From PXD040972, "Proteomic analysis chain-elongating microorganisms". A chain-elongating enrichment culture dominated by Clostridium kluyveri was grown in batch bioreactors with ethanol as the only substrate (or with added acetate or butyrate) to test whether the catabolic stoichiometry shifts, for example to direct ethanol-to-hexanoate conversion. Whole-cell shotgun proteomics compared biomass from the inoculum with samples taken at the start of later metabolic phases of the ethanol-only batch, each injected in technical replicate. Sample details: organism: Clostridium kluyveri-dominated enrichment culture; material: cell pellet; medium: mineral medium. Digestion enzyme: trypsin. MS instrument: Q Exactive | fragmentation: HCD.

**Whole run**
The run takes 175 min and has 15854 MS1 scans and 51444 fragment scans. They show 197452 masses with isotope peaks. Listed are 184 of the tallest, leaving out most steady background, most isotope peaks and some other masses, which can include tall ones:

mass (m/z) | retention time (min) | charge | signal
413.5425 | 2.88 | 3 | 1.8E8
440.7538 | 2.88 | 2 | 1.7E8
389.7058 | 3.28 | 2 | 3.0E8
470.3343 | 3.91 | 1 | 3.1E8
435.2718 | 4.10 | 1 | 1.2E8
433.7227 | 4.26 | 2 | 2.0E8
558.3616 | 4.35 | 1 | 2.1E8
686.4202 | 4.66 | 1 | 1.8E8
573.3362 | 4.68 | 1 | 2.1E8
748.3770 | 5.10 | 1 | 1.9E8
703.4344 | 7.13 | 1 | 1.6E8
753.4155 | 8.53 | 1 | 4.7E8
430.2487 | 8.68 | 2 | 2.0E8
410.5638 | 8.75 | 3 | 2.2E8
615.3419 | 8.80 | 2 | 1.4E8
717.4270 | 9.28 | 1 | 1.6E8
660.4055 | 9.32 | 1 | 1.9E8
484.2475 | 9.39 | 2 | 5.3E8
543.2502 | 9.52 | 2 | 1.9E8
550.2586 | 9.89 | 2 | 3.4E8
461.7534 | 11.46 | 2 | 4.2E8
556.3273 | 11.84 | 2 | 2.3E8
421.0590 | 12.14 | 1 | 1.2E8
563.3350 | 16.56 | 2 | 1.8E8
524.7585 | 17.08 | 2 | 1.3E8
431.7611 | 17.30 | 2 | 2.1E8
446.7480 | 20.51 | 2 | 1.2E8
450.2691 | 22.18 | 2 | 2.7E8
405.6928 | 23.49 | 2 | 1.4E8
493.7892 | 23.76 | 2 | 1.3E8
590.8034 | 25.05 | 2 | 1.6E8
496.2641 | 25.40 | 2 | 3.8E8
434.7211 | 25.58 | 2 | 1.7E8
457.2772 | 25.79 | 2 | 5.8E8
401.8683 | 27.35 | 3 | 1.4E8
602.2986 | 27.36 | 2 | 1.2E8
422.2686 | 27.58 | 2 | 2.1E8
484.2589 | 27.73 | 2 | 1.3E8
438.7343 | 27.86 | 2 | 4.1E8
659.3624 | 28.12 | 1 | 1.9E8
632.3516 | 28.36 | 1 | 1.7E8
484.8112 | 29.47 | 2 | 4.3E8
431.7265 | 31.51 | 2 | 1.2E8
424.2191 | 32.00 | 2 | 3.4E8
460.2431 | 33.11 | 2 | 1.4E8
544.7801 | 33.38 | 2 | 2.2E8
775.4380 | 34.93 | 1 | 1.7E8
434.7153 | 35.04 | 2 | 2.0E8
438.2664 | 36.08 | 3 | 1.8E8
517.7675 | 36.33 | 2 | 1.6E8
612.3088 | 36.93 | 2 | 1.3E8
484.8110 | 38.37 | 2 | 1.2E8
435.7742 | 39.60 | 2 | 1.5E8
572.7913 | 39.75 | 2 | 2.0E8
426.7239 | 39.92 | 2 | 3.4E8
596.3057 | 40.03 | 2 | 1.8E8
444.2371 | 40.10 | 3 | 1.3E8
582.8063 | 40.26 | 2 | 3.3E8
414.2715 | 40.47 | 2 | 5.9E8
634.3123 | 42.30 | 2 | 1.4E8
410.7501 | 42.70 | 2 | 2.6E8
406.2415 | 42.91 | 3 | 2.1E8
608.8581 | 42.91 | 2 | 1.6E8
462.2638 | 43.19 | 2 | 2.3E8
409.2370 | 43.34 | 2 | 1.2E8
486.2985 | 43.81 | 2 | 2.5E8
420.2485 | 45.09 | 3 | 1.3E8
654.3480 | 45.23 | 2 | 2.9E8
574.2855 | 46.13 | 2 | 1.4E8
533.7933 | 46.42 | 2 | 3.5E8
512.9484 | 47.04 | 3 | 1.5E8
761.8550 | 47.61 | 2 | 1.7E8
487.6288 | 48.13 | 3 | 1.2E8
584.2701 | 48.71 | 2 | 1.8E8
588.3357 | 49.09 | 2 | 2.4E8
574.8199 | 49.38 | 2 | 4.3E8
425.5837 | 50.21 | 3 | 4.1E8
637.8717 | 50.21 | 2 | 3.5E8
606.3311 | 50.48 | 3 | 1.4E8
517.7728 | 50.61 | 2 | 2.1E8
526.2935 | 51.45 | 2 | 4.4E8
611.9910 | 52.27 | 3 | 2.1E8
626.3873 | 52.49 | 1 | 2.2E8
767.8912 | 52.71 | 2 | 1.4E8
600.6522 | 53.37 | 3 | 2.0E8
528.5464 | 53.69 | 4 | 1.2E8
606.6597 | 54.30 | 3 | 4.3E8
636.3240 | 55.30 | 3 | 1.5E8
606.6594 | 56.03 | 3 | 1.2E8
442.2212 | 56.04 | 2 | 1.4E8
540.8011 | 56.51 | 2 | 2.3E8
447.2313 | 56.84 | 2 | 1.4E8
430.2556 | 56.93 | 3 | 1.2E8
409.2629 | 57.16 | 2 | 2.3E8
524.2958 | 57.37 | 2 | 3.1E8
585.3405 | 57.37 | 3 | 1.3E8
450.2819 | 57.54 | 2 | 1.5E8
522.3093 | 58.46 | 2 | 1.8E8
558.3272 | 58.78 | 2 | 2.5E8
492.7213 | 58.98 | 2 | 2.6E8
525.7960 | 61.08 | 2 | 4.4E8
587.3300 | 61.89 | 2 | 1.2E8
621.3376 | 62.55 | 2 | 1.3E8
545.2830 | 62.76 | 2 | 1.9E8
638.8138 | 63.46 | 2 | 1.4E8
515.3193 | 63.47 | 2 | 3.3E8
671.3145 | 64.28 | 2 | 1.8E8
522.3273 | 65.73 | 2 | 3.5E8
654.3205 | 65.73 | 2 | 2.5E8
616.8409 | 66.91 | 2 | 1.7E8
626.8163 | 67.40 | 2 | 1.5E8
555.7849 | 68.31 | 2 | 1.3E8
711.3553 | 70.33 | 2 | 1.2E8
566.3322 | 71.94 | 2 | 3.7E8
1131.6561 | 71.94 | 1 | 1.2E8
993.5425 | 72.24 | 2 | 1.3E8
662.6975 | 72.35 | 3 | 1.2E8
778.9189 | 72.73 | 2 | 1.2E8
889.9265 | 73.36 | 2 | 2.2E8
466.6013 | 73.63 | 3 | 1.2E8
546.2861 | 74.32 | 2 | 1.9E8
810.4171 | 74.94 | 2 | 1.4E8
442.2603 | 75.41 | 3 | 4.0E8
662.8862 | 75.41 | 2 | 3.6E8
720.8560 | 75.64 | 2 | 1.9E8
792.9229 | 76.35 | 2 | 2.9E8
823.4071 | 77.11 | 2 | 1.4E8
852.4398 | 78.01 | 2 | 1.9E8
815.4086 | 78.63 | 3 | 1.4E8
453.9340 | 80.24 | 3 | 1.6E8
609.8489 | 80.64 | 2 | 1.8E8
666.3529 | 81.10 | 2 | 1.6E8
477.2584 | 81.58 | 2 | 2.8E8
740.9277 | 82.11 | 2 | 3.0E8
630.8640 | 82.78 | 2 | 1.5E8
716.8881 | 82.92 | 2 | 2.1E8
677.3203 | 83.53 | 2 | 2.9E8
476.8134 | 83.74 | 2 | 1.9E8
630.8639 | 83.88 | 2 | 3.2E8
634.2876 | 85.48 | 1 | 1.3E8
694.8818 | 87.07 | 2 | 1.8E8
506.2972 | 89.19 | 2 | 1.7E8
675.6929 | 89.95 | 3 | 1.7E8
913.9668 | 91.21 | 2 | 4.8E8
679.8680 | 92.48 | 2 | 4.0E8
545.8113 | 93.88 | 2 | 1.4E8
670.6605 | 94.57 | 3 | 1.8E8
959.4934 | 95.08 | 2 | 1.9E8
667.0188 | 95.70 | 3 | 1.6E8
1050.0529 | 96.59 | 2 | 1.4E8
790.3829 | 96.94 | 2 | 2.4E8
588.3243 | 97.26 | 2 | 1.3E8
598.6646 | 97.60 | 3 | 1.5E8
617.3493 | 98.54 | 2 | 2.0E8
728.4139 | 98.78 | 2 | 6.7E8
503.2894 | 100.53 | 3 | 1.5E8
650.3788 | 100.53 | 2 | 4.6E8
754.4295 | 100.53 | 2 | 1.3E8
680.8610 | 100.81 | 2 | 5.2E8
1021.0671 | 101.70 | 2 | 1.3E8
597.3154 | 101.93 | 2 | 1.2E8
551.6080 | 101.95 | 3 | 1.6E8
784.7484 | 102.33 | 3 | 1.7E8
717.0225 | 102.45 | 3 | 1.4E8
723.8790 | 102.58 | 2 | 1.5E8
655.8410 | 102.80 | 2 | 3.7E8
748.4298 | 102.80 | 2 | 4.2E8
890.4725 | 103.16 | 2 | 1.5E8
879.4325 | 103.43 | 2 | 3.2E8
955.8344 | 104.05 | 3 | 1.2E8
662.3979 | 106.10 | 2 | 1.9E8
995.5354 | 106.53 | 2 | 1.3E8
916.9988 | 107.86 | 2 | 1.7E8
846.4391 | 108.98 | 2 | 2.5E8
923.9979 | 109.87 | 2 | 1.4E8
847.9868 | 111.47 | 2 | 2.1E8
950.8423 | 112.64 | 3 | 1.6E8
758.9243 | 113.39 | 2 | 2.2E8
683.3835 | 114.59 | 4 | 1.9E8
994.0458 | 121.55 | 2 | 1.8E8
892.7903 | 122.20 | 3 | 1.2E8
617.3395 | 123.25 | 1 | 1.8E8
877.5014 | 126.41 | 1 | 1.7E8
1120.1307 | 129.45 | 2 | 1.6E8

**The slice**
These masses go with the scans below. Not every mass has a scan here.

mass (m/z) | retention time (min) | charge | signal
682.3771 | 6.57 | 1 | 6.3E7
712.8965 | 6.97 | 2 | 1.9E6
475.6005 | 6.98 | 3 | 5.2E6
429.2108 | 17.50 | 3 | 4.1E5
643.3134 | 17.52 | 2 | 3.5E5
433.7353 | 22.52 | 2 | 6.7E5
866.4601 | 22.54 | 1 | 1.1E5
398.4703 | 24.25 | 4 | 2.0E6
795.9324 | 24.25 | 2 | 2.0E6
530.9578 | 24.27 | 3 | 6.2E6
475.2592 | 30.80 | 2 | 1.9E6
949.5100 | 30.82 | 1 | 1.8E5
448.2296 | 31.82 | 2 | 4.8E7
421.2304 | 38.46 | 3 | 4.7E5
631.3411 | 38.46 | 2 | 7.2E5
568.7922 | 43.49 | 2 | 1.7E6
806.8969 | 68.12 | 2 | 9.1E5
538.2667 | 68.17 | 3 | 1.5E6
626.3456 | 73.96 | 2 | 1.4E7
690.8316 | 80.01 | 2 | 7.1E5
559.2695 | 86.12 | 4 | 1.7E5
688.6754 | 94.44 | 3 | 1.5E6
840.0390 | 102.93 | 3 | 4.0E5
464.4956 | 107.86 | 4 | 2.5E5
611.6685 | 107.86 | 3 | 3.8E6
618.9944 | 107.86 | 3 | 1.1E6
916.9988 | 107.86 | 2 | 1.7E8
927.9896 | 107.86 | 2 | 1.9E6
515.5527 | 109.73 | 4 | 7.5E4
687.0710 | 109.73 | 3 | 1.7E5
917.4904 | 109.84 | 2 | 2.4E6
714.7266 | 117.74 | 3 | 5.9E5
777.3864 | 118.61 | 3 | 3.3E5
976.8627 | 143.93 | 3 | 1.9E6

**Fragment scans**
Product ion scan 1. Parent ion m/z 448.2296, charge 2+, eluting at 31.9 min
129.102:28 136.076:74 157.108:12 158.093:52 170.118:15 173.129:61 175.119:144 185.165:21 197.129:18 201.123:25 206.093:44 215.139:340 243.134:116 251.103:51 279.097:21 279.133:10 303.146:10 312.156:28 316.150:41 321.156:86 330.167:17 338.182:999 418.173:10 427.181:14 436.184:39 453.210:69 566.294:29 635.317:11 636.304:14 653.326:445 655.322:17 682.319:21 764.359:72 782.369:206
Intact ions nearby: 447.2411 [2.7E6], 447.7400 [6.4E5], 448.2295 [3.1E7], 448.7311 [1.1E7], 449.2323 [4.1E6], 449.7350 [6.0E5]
Best candidate: IESIDYR - 0.99
Interpreted peaks: imm Y = 136.076 | y1-H2O = 157.108 | y1-NH3 = 158.093 | internal SI-CO = 173.129 | y1 = 175.119 | internal SI = 201.123 | a2 = 215.139 | b2 = 243.134 | internal DY-CO = 251.103 | internal DY = 279.097 | b3-H2O = 312.156 | internal SID = 316.150 | y2-NH3 = 321.156 | b3 = 330.167 | y2 = 338.182 | y3-NH3 = 436.184 | y3 = 453.210 | y4 = 566.294 | y5-H2O = 635.317 | y5-NH3 = 636.304 | y5 = 653.326 | y6-H2O = 764.359 | y6 = 782.369

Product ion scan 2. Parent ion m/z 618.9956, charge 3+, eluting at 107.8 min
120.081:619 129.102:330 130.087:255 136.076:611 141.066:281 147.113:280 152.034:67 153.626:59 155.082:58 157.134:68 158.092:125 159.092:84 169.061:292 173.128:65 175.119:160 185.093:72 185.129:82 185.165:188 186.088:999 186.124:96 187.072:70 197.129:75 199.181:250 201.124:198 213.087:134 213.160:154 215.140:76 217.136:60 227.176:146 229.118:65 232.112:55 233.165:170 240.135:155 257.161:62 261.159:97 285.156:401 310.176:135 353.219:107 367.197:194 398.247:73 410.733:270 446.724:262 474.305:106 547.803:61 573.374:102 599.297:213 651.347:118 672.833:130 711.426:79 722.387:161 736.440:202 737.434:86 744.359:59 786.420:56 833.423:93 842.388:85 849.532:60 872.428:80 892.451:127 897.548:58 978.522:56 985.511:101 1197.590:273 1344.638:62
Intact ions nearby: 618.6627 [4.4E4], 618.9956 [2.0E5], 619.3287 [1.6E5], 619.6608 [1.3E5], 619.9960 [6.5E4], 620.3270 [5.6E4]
Best candidate: ANVLIFPDIQAGNIGYK + a sodium ion in place of a proton (+21.982 Da) (site open) - 0.90
Interpreted peaks: imm F = 120.081 | y1-H2O = 129.102 | y1-NH3 = 130.087 | imm Y = 136.076 | y1 = 147.113 | a2 = 158.092 | b2-NH3 = 169.061 | internal VL-CO = 185.165 | b2 = 186.088 | internal LI-CO = 199.181 | internal VL = 213.160 | internal LI = 227.176 | internal IF-CO = 233.165 | a3 = 257.161 | internal IF = 261.159 | b3 = 285.156 | y2 = 310.176 | y3 = 367.197 | y11^2 = 599.297 | y6 = 651.347 | y12^2 = 672.833 | y7 = 722.387 | b7-H2O = 737.434 | y8-NH3 = 833.423 | b8 = 892.451 | y11 = 1197.590

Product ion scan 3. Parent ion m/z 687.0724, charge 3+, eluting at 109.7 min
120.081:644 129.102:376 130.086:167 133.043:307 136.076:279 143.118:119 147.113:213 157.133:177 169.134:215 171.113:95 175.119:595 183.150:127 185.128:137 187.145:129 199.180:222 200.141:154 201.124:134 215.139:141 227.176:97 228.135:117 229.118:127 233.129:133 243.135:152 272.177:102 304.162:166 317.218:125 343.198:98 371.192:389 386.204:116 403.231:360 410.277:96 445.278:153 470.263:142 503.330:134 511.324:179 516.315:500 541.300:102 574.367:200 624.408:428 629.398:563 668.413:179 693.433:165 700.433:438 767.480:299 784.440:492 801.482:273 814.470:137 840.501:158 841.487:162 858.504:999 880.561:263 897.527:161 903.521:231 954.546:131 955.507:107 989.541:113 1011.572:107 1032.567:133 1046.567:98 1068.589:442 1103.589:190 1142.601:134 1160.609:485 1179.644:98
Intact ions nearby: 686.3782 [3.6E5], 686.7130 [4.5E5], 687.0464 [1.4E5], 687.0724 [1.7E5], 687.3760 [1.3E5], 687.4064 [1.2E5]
Best candidate: IIRDGIVIFESELASLKR - 0.90
Interpreted peaks: imm F = 120.081 | y1 = 175.119 | a2 = 199.180 | y3-NH3^2 = 200.141 | b2 = 227.176 | y4 = 503.330 | y5 = 574.367 | b6 = 668.413 | b7 = 767.480 | b8 = 880.561 | y8 = 903.521 | y9 = 1032.567 | y10 = 1179.644

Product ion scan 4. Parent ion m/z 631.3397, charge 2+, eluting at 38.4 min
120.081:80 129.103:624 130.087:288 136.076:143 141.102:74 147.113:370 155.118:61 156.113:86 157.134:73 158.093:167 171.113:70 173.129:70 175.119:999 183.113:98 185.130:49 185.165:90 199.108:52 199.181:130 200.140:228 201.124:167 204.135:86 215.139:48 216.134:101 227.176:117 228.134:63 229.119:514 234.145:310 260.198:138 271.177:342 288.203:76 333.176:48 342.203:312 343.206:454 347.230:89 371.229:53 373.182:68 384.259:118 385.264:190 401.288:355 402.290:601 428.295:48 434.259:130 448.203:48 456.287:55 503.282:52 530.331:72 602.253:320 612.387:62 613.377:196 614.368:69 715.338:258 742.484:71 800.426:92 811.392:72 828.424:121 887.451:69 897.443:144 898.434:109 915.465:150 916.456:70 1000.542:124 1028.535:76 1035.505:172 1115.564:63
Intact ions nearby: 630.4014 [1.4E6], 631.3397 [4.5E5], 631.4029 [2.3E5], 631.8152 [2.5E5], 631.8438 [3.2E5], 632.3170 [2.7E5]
Best candidate: RTDNDLISLSK - 0.99
Interpreted peaks: y1-H2O = 129.103 | y1-NH3 = 130.087 | y1 = 147.113 | y2-H2O = 216.134 | y2 = 234.145 | internal DLI = 342.203 | y3 = 347.230 | b3 = 373.182 | y4 = 434.259 | b5 = 602.253 | b6 = 715.338 | a7 = 800.426 | b7-NH3 = 811.392 | b7 = 828.424 | b8-H2O = 897.443 | b8-NH3 = 898.434 | b8 = 915.465 | a9 = 1000.542 | b9 = 1028.535 | b10 = 1115.564

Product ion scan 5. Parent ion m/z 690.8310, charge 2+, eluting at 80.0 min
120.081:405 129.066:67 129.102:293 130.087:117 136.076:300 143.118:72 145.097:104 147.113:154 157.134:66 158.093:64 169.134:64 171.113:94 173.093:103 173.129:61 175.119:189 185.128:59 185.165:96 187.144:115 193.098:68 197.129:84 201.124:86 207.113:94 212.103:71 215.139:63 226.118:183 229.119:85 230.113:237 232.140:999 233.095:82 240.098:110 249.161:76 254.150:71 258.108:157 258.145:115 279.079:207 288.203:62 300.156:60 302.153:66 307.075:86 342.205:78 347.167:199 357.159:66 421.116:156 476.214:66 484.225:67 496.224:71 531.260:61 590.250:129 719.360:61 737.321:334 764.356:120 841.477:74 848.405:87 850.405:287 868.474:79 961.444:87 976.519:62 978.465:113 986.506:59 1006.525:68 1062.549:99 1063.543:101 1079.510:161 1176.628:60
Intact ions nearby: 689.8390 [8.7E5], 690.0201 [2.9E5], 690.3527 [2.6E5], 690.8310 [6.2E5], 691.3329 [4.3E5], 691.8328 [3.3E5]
Best candidate: LGMTQIFNEN(deam)GR - 0.99
Interpreted peaks: imm F = 120.081 | a2 = 143.118 | y1-NH3 = 158.093 | b2 = 171.113 | y1 = 175.119 | internal TQ-H2O = 212.103 | internal TQ = 230.113 | y2 = 232.140 | internal MT = 233.095 | b3 = 302.153 | y3 = 347.167 | y4 = 476.214 | b5 = 531.260 | y5 = 590.250 | y6 = 737.321 | y7 = 850.405 | y8-NH3 = 961.444 | y8 = 978.465 | y9 = 1079.510

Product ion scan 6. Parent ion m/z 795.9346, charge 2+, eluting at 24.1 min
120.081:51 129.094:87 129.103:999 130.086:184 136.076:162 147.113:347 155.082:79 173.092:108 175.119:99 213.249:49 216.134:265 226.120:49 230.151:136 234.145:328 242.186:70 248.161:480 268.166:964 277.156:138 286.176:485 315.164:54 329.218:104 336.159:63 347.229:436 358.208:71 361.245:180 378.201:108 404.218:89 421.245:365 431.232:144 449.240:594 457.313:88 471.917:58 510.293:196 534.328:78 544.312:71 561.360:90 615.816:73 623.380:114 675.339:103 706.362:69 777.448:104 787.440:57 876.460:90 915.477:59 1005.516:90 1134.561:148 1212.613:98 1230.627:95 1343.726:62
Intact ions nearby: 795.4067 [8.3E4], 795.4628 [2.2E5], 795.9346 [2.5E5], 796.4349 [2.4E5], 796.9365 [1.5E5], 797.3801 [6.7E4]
Best candidate: KLSKEEAEDTVITK - 0.99
Interpreted peaks: y1-H2O = 129.103 | y1-NH3 = 130.086 | y1 = 147.113 | y2-H2O = 230.151 | b2 = 242.186 | y2 = 248.161 | b3 = 329.218 | y3 = 361.245 | b8-H2O^2 = 449.240 | b4 = 457.313 | y5 = 561.360 | b11^2 = 615.816 | y12^2 = 675.339 | y8 = 876.460 | b8 = 915.477 | y9 = 1005.516 | y10 = 1134.561 | b11-H2O = 1212.613 | b11 = 1230.627 | b12 = 1343.726

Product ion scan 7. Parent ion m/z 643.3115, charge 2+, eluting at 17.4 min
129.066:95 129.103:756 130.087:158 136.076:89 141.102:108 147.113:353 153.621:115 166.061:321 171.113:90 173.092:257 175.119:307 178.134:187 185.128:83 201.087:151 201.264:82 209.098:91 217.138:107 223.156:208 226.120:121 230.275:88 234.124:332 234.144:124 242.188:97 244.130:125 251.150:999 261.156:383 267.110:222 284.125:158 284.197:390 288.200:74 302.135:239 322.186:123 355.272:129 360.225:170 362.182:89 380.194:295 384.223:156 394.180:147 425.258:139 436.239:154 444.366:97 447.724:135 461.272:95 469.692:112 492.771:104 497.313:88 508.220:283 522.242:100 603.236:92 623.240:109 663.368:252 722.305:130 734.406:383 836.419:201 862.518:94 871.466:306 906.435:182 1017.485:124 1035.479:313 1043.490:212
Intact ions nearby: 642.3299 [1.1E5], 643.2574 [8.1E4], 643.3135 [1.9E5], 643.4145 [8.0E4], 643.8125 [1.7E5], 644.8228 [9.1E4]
Best candidate: LHEALVDNC(cam)SK - 0.99
Interpreted peaks: y1-H2O = 129.103 | y1-NH3 = 130.087 | y1 = 147.113 | a2 = 223.156 | y2 = 234.144 | b2 = 251.150 | internal ALV = 284.197 | b3-H2O = 362.182 | b3 = 380.194 | y3 = 394.180 | y4 = 508.220 | y5 = 623.240 | y6 = 722.305 | y8 = 906.435 | y9 = 1035.479

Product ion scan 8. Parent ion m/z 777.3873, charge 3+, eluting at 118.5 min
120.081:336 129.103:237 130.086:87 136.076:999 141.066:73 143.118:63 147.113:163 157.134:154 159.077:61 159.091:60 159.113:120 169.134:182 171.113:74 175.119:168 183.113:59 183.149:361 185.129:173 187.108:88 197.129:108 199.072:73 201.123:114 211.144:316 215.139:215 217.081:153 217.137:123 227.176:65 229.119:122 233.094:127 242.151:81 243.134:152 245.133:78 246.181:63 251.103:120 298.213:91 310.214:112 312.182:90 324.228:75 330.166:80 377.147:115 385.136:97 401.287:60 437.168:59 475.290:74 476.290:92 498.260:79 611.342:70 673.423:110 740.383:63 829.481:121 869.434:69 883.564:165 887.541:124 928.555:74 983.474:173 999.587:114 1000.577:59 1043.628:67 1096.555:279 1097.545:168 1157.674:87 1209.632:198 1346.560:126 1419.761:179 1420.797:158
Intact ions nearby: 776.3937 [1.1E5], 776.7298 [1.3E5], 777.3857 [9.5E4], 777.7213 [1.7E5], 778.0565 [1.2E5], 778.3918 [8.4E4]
Best candidate: ADYSEIMTPIILNEELWHR - 0.99
Interpreted peaks: imm Y = 136.076 | a2 = 159.077 | imm W = 159.091 | y1 = 175.119 | y2 = 312.182 | internal PII = 324.228 | internal SEI = 330.166 | b4 = 437.168 | y3 = 498.260 | y4 = 611.342 | y5 = 740.383 | y6 = 869.434 | y7 = 983.474 | y8 = 1096.555 | y9 = 1209.632 | y11 = 1419.761

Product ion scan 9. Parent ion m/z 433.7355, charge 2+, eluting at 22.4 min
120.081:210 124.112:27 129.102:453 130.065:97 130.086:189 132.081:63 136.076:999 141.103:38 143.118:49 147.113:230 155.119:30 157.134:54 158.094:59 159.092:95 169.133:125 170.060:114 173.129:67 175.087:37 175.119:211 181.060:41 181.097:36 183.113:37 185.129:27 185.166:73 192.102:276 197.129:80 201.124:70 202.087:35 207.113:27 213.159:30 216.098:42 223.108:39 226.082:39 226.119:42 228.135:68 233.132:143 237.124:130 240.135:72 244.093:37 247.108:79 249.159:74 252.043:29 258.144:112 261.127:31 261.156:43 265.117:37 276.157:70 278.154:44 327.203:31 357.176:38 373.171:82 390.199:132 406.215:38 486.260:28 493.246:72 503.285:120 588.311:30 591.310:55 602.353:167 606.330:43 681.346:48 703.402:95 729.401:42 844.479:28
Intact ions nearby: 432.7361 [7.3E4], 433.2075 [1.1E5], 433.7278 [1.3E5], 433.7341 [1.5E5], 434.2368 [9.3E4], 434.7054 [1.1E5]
Best candidate: YTVLNEK - 0.99
Interpreted peaks: y1-H2O = 129.102 | y1-NH3 = 130.086 | imm Y = 136.076 | y1 = 147.113 | internal TV-CO = 173.129 | internal TV-H2O = 183.113 | internal VL-CO = 185.166 | internal TV = 201.124 | internal VL = 213.159 | internal NE-CO = 216.098 | internal NE-H2O = 226.082 | internal LN = 228.135 | a2 = 237.124 | internal NE = 244.093 | b2-H2O = 247.108 | y2-H2O = 258.144 | b2 = 265.117 | y2 = 276.157 | internal VLN = 327.203 | internal LNE = 357.176 | y3-NH3 = 373.171 | y3 = 390.199 | y4-NH3 = 486.260 | y4 = 503.285 | b5 = 591.310 | y5 = 602.353 | y6 = 703.402

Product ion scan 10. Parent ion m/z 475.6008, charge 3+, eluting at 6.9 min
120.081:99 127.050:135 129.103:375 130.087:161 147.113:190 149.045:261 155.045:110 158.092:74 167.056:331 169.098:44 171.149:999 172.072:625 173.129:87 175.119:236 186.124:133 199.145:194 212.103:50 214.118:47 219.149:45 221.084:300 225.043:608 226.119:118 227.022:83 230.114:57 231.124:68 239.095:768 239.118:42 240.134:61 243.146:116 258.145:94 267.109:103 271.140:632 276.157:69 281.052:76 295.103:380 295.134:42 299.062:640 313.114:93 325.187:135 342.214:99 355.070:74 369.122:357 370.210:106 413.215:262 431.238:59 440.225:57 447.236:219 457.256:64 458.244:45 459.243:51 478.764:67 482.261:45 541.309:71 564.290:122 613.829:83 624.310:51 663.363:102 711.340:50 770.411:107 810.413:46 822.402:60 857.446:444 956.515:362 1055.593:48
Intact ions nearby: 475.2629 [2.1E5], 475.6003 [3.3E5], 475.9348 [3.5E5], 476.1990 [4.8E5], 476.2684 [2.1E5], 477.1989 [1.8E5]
Best candidate: VVGNVVSTQKHEK - 0.99
Interpreted peaks: y1-H2O = 129.103 | y1-NH3 = 130.087 | y1 = 147.113 | a2 = 171.149 | b2 = 199.145 | y2-H2O = 258.145 | internal VGN = 271.140 | y2 = 276.157 | a4 = 342.214 | b4 = 370.210 | y3 = 413.215 | y8^2 = 478.764 | y4 = 541.309 | y11^2 = 613.829 | y12^2 = 663.363 | y6 = 770.411 | y7 = 857.446 | y8 = 956.515 | y9 = 1055.593

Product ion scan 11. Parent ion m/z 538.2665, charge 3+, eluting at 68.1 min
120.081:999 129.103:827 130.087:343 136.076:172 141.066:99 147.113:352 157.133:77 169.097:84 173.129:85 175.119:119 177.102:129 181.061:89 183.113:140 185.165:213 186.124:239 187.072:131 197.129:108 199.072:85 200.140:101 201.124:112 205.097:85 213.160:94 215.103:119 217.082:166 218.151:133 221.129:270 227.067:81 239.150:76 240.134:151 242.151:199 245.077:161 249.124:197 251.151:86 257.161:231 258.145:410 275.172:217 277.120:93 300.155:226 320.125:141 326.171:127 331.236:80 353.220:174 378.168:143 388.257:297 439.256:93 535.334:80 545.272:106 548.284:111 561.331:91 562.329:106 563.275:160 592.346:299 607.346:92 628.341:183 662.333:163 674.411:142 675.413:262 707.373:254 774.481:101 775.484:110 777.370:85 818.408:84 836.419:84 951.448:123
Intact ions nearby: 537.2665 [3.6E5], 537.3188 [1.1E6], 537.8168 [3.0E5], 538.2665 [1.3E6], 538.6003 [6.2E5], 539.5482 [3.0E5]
Best candidate: GKTFEVDEDGFLQK - 0.99
Interpreted peaks: imm F = 120.081 | y1-H2O = 129.103 | y1-NH3 = 130.087 | y1 = 147.113 | b2-NH3 = 169.097 | b2 = 186.124 | y2-H2O = 257.161 | y2-NH3 = 258.145 | y2 = 275.172 | internal DGF = 320.125 | internal TFE = 378.168 | y3 = 388.257 | b5-H2O = 545.272 | y5 = 592.346 | y6 = 707.373 | y7-H2O = 818.408 | y7 = 836.419 | y8 = 951.448

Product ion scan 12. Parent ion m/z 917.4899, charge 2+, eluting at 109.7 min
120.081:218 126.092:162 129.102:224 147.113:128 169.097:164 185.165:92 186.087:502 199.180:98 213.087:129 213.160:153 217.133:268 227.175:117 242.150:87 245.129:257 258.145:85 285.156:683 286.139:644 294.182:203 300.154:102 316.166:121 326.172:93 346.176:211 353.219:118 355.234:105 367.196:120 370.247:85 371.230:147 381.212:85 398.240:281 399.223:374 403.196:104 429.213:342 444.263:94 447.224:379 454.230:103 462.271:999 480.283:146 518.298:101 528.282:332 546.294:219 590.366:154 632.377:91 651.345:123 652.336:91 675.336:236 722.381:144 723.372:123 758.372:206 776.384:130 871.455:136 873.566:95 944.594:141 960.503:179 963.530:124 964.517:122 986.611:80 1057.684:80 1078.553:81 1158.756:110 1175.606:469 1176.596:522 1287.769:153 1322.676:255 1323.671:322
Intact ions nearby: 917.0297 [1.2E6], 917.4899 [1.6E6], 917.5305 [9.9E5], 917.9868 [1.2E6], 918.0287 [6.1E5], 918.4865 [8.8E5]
Best candidate: AN(deam)VLIFPDIQAGNIGYK - 0.30
Interpreted peaks: imm F = 120.081 | y1-H2O = 129.102 | y1 = 147.113 | a3 = 258.145 | internal GNI = 285.156 | b3 = 286.139 | internal PDI = 326.172 | y3 = 367.196 | a4 = 371.230 | b4-H2O = 381.212 | b4 = 399.223 | internal PDIQ = 454.230 | y4-H2O = 462.271 | y4 = 480.283 | y6 = 651.345 | y7 = 722.381 | b8 = 871.455 | y9 = 963.530 | y10 = 1078.553 | y11 = 1175.606 | y12 = 1322.676 | y12 13C = 1323.671

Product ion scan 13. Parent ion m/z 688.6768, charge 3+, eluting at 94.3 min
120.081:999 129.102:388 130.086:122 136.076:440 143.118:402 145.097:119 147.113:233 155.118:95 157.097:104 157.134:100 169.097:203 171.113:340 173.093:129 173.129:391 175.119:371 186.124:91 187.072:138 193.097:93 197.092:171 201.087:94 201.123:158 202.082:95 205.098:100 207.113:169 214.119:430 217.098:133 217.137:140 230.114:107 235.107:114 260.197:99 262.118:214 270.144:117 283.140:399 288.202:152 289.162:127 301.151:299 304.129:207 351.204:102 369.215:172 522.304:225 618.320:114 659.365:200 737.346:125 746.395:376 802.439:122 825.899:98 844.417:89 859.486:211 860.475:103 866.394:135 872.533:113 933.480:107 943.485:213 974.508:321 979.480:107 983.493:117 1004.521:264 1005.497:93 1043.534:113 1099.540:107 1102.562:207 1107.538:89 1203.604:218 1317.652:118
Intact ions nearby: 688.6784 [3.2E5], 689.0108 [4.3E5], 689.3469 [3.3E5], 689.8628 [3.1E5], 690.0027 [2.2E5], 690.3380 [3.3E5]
Best candidate: VNSIGEFNTQDISHSFIR - 0.99
Interpreted peaks: imm F = 120.081 | y1 = 175.119 | a2 = 186.124 | b2-NH3 = 197.092 | b2 = 214.119 | b3-H2O = 283.140 | y2 = 288.202 | b3 = 301.151 | y4 = 522.304 | y5 = 659.365 | y6 = 746.395 | y14^2 = 825.899 | y7 = 859.486 | y8 = 974.508 | y9 = 1102.562 | y10 = 1203.604 | y11 = 1317.652

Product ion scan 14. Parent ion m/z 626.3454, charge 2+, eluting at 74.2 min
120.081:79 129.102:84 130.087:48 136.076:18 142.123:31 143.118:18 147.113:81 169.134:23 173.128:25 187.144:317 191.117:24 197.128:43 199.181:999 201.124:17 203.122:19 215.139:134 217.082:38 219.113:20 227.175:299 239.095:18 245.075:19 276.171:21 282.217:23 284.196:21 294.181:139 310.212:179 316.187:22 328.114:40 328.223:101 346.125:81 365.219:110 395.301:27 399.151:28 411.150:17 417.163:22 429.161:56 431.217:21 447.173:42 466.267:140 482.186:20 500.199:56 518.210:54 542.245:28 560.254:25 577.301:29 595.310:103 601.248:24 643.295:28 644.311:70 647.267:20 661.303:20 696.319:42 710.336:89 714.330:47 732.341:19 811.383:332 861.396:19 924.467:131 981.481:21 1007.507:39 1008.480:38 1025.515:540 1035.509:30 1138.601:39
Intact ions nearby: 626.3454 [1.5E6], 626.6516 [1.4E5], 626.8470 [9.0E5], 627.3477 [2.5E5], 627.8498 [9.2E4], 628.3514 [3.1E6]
Best candidate: IITITDETAFK - 0.99
Interpreted peaks: imm F = 120.081 | y1-H2O = 129.102 | y1-NH3 = 130.087 | y1 = 147.113 | internal IT-CO = 187.144 | internal AF-CO = 191.117 | internal IT-H2O = 197.128 | a2 = 199.181 | internal IT = 215.139 | internal TD = 217.082 | internal AF = 219.113 | b2 = 227.175 | internal DE = 245.075 | y2-H2O = 276.171 | y2 = 294.181 | b3-H2O = 310.212 | internal TIT = 316.187 | internal TDE-H2O = 328.114 | b3 = 328.223 | internal TDE = 346.125 | y3 = 365.219 | internal DETA = 417.163 | internal TITD = 431.217 | internal TDET = 447.173 | y4 = 466.267 | y5-H2O = 577.301 | y5 = 595.310 | y6 = 710.336 | y7 = 811.383 | y8 = 924.467 | y9-H2O = 1007.507 | y9-NH3 = 1008.480 | y9 = 1025.515 | y10 = 1138.601

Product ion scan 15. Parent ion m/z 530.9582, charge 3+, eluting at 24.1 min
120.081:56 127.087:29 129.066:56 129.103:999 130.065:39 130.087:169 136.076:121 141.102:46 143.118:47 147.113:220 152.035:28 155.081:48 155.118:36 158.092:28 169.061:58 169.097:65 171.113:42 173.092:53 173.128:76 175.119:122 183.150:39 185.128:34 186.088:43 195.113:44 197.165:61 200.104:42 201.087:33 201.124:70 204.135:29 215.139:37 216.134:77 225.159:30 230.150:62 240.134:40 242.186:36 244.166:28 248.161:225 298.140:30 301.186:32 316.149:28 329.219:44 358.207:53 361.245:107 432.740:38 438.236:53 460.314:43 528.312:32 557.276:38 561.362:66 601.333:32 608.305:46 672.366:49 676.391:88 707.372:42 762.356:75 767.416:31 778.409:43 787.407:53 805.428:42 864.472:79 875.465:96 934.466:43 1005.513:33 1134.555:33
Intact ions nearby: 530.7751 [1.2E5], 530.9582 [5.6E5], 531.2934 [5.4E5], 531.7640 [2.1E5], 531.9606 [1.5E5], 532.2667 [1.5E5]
Same neutral mass as scan 6, in a different charge state and at about the same time. Recurring here: that scan's b2, b3, y1, y2, y3, y5, y9 and y10.
Best candidate: KLSKEEAEDTVITK - 0.99
Interpreted peaks: y1-H2O = 129.103 | y1-NH3 = 130.087 | y1 = 147.113 | b2-NH3 = 225.159 | y2-H2O = 230.150 | b2 = 242.186 | y2 = 248.161 | internal DTV-H2O = 298.140 | internal DTV = 316.149 | b3 = 329.219 | b6^2 = 358.207 | y3 = 361.245 | y4 = 460.314 | b10-H2O^2 = 557.276 | y5 = 561.362 | y6 = 676.391 | y7 = 805.428 | y9 = 1005.513 | y10 = 1134.555

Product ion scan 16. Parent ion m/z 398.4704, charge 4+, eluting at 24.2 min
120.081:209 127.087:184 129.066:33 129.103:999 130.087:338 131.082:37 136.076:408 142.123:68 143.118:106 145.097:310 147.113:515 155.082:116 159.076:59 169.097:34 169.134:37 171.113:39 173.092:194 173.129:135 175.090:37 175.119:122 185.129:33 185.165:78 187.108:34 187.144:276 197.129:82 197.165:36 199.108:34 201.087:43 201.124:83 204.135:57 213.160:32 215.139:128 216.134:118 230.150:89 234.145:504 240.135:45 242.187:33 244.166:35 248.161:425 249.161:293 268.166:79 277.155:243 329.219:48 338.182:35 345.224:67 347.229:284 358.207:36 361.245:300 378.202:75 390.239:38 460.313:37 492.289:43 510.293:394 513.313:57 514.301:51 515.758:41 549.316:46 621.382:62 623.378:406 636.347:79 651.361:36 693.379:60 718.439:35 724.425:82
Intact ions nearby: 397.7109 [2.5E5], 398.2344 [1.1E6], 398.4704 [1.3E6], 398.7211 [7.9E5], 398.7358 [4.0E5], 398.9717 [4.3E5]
Same neutral mass as scan 15, in a different charge state and at about the same time. The peaks in common include that scan's b2, b3, b6^2, y1, y2, y3 and y4.
Best candidate: KLSKEEAEDTVITK - 0.99
Interpreted peaks: y1-H2O = 129.103 | y1-NH3 = 130.087 | y1 = 147.113 | y2-H2O = 230.150 | b2 = 242.187 | y2 = 248.161 | b3 = 329.219 | b6^2 = 358.207 | y3 = 361.245 | y4 = 460.313 | b9^2 = 515.758

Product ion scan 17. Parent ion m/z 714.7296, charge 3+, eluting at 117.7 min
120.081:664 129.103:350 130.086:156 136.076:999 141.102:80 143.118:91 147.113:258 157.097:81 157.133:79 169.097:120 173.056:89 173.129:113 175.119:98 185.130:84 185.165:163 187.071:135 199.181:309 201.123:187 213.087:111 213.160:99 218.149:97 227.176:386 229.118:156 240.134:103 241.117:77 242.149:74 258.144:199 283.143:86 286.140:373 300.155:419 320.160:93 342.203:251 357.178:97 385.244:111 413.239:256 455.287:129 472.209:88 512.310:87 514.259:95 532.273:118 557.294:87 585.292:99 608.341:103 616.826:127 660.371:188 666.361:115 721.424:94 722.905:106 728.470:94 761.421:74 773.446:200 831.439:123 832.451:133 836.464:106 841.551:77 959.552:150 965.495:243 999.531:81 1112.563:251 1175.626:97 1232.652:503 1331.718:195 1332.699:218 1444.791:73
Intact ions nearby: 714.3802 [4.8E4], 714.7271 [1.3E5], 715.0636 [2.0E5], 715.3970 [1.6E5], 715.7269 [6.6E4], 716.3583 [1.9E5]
Best candidate: DGIADIILVGSESVIKENAAK - 0.99
Interpreted peaks: y1-H2O = 129.103 | y1-NH3 = 130.086 | y1 = 147.113 | b2 = 173.056 | y2-NH3 = 201.123 | y2 = 218.149 | internal GIA = 242.149 | a3 = 258.144 | b3 = 286.140 | internal IAD = 300.155 | internal DII = 342.203 | b4 = 357.178 | internal IADI = 413.239 | internal DIIL = 455.287 | b5 = 472.209 | y5-H2O = 514.259 | y5 = 532.273 | a6 = 557.294 | b6 = 585.292 | y12^2 = 616.826 | y6 = 660.371 | y13^2 = 666.361 | y14^2 = 722.905 | y7 = 773.446 | y9 = 959.552 | y11 = 1175.626 | y12 = 1232.652 | y13 = 1331.718 | y14 = 1444.791

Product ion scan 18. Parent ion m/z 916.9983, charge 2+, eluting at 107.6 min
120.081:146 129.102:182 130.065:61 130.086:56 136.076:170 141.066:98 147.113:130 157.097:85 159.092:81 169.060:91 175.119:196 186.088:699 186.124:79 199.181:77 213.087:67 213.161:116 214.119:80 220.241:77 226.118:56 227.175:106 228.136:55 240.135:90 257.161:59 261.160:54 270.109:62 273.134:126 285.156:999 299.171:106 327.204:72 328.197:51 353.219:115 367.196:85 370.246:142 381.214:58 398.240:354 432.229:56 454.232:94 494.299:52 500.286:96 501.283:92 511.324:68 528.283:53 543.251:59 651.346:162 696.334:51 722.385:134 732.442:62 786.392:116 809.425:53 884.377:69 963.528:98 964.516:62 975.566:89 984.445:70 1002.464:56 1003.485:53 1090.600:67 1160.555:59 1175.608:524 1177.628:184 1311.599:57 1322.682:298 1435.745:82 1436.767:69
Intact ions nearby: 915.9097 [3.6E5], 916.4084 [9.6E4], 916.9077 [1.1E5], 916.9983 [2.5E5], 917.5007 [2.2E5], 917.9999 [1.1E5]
Compared with scan 2, this peptide measures about 21.98 Da lighter. Shared peaks include that scan's b2, b3, y1, y3, y6 and y7. Moved by the same mass: scan 2's y11 to 1175.608.
Best candidate: ANVLIFPDIQAGNIGYK - 0.99
Interpreted peaks: imm F = 120.081 | y1-H2O = 129.102 | y1-NH3 = 130.086 | imm Y = 136.076 | y1 = 147.113 | b2-NH3 = 169.060 | b2 = 186.088 | internal NV-CO = 186.124 | internal LI-CO = 199.181 | internal PD = 213.087 | internal VL = 213.161 | internal NV = 214.119 | internal LI = 227.175 | internal NI = 228.136 | a3 = 257.161 | internal IF = 261.160 | b3 = 285.156 | internal NVL = 327.204 | y3 = 367.196 | a4 = 370.246 | b4-NH3 = 381.214 | b4 = 398.240 | internal PDIQ = 454.232 | b5-NH3 = 494.299 | b5 = 511.324 | y6 = 651.346 | y7 = 722.385 | y9 = 963.528 | y11 = 1175.608 | y12 = 1322.682

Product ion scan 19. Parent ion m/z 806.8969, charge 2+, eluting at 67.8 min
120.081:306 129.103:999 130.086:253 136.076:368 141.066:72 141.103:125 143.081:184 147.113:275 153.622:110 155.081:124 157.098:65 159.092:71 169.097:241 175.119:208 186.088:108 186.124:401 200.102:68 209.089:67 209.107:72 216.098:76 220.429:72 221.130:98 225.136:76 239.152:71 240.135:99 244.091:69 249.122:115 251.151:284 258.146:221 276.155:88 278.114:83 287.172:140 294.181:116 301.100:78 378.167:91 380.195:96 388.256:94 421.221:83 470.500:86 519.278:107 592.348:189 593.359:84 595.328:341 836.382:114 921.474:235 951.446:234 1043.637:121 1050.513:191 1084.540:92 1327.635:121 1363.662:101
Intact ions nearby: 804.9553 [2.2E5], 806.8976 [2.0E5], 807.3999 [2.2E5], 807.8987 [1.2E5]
Same neutral mass as scan 11, at another charge and at about the same time. Recurring here: scan 11's b2, y1, y3, y5 and y8.
Best candidate: GKTFEVDEDGFLQK - 0.99
Interpreted peaks: imm F = 120.081 | y1-H2O = 129.103 | y1-NH3 = 130.086 | y1 = 147.113 | b2-NH3 = 169.097 | b2 = 186.124 | y2-NH3 = 258.146 | b3 = 287.172 | internal TFE = 378.167 | y3 = 388.256 | y5 = 592.348 | y8 = 951.446 | y9 = 1050.513

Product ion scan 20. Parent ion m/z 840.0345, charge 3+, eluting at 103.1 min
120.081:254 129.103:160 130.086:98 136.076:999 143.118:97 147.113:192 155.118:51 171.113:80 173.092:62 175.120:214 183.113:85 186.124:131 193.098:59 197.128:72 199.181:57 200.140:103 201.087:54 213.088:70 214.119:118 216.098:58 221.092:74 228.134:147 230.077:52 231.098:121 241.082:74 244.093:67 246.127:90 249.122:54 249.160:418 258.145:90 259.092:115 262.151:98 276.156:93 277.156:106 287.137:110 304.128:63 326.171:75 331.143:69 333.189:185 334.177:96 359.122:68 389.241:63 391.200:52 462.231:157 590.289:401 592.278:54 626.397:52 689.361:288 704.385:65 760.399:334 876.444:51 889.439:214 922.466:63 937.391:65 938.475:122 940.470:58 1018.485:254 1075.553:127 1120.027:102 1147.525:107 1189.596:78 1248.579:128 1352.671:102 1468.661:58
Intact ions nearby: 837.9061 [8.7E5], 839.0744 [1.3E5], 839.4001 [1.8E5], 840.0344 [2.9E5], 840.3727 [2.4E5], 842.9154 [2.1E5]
Best candidate: ATNFDEVC(cam)LGYTEEEAVQEASR - 0.90
Interpreted peaks: imm F = 120.081 | imm Y = 136.076 | internal LG-CO = 143.118 | internal LG = 171.113 | b2 = 173.092 | y1 = 175.120 | internal GY-CO = 193.098 | internal VQ-CO = 200.140 | internal EA = 201.087 | internal TE-H2O = 213.088 | internal TN = 216.098 | internal GY = 221.092 | internal VQ = 228.134 | internal TE = 231.098 | internal EE-H2O = 241.082 | internal EE = 259.092 | y2 = 262.151 | b3 = 287.137 | internal C(cam)LG = 331.143 | y3 = 333.189 | internal LGY = 334.177 | y4 = 462.231 | y5 = 590.289 | y6 = 689.361 | y7 = 760.399 | y8 = 889.439 | y9 = 1018.485 | y10 = 1147.525 | y11 = 1248.579 | y13 = 1468.661

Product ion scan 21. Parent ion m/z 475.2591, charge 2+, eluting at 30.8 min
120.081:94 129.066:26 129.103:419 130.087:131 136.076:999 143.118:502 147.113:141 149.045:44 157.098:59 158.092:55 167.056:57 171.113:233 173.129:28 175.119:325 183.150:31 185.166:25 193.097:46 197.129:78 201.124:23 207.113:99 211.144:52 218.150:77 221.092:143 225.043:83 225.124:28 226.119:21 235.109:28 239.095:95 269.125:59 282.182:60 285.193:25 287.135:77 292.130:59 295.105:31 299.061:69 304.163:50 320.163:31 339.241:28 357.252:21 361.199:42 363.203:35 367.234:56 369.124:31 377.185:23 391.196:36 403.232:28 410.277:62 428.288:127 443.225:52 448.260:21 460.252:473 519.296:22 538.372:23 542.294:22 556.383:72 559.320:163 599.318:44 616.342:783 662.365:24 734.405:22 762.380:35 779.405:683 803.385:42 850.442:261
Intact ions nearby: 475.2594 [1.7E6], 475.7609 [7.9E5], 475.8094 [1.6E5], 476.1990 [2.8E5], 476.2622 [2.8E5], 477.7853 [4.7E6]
Best candidate: VAYGVGVER - 0.99
Interpreted peaks: internal GV-CO = 129.103 | imm Y = 136.076 | a2 = 143.118 | internal GV = 157.098 | y1-NH3 = 158.092 | b2 = 171.113 | y1 = 175.119 | internal YG-CO = 193.097 | internal AY-CO = 207.113 | internal YG = 221.092 | internal AY = 235.109 | y2-NH3 = 287.135 | internal AYG = 292.130 | y2 = 304.163 | internal YGV = 320.163 | a4 = 363.203 | internal YGVG = 377.185 | b4 = 391.196 | y3 = 403.232 | y4-NH3 = 443.225 | y4 = 460.252 | y5-NH3 = 542.294 | y5 = 559.320 | y6-NH3 = 599.318 | y6 = 616.342 | y7-NH3 = 762.380 | y7 = 779.405 | y8 = 850.442

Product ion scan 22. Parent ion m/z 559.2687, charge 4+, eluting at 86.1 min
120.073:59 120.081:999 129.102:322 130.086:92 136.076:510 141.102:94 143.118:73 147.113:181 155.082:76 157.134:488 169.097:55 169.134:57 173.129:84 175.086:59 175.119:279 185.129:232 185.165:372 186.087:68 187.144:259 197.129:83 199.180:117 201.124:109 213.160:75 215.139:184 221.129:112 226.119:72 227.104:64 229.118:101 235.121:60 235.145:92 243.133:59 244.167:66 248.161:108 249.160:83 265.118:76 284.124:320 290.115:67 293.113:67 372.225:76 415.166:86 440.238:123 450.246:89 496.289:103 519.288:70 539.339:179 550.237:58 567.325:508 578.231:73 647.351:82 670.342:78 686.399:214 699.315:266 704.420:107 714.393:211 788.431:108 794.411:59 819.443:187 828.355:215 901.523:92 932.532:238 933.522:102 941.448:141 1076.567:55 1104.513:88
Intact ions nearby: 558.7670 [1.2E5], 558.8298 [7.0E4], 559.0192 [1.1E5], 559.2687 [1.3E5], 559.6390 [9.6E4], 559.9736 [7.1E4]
Best candidate: RPELGFPANM(ox)YLEGSDQHR as its M+1 isotope - 0.85
Interpreted peaks: imm F = 120.081 | imm Y = 136.076 | y1 = 175.119 | y3 = 440.238 | b4 = 496.289 | y6 = 699.315 | y7 = 828.355 | y8 = 941.448 | y9 = 1104.513

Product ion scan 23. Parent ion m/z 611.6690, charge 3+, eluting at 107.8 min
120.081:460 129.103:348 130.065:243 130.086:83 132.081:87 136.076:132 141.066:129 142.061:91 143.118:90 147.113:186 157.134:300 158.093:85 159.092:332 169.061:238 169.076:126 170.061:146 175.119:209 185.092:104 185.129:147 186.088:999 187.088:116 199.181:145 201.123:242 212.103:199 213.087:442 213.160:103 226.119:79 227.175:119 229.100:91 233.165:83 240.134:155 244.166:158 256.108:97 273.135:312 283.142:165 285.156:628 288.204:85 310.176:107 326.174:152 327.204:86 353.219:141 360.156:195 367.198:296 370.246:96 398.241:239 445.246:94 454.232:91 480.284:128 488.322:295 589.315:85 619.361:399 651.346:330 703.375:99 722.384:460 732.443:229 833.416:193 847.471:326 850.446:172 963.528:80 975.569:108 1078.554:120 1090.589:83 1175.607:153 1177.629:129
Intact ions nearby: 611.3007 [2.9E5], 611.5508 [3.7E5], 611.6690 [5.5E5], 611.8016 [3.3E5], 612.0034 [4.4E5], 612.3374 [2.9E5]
Same neutral mass as scan 18, in a different charge state and at about the same time. The peaks in common include scan 18's b3, b4, y1, y3, y6, y7, y9 and y11.
Best candidate: ANVLIFPDIQAGNIGYK - 0.99
Interpreted peaks: imm F = 120.081 | y1-H2O = 129.103 | y1-NH3 = 130.086 | imm Y = 136.076 | y1 = 147.113 | a2 = 158.093 | b2-NH3 = 169.061 | internal PD-CO = 185.092 | b2 = 186.088 | b2 13C = 187.088 | internal LI-CO = 199.181 | internal PD = 213.087 | internal VL = 213.160 | internal LI = 227.175 | b3 = 285.156 | y2 = 310.176 | y6^2 = 326.174 | internal NVL = 327.204 | internal FPD = 360.156 | y3 = 367.198 | a4 = 370.246 | b4 = 398.241 | internal PDIQ = 454.232 | y4 = 480.284 | y6 = 651.346 | y7 = 722.384 | y8-NH3 = 833.416 | y8 = 850.446 | y9 = 963.528 | y10 = 1078.554 | y11 = 1175.607
Probable second peptide in the scan: NWQDLSDKDIMSIIR (3+, m/z 611.98): y1 = 175.119 | y2 = 288.204 | y4 = 488.322 | y5 = 619.361 | y6 = 732.443 | y7 = 847.471 | y8 = 975.569 | y9 = 1090.589 | y10 = 1177.629

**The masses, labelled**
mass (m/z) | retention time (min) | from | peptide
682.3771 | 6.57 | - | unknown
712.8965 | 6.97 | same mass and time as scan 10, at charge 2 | VVGNVVSTQKHEK
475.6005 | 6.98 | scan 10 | VVGNVVSTQKHEK
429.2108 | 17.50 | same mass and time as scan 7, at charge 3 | LHEALVDNC(cam)SK
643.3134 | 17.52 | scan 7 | LHEALVDNC(cam)SK
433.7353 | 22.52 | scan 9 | YTVLNEK
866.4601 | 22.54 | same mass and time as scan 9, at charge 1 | YTVLNEK
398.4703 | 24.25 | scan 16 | KLSKEEAEDTVITK
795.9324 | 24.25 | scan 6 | KLSKEEAEDTVITK
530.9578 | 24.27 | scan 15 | KLSKEEAEDTVITK
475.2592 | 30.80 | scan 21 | VAYGVGVER
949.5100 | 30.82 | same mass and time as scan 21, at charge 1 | VAYGVGVER
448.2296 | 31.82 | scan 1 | IESIDYR
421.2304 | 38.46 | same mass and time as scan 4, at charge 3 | RTDNDLISLSK
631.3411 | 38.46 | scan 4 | RTDNDLISLSK
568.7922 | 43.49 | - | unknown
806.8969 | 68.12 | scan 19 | GKTFEVDEDGFLQK
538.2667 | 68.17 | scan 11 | GKTFEVDEDGFLQK
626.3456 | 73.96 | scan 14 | IITITDETAFK
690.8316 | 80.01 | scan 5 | LGMTQIFNEN(deam)GR
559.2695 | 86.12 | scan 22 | RPELGFPANM(ox)YLEGSDQHR as its M+1 isotope
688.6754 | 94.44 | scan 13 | VNSIGEFNTQDISHSFIR
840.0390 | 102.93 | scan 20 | ATNFDEVC(cam)LGYTEEEAVQEASR
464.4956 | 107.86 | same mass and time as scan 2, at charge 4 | ANVLIFPDIQAGNIGYK + a sodium ion in place of a proton (+21.982 Da) (site open)
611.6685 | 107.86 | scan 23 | ANVLIFPDIQAGNIGYK
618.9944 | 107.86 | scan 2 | ANVLIFPDIQAGNIGYK + a sodium ion in place of a proton (+21.982 Da) (site open)
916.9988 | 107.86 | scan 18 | ANVLIFPDIQAGNIGYK
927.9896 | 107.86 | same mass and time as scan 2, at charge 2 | ANVLIFPDIQAGNIGYK + a sodium ion in place of a proton (+21.982 Da) (site open)
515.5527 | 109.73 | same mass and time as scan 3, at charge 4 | IIRDGIVIFESELASLKR
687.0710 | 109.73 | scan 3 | IIRDGIVIFESELASLKR
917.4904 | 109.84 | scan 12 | AN(deam)VLIFPDIQAGNIGYK (only a guess)
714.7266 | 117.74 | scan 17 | DGIADIILVGSESVIKENAAK
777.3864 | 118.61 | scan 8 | ADYSEIMTPIILNEELWHR
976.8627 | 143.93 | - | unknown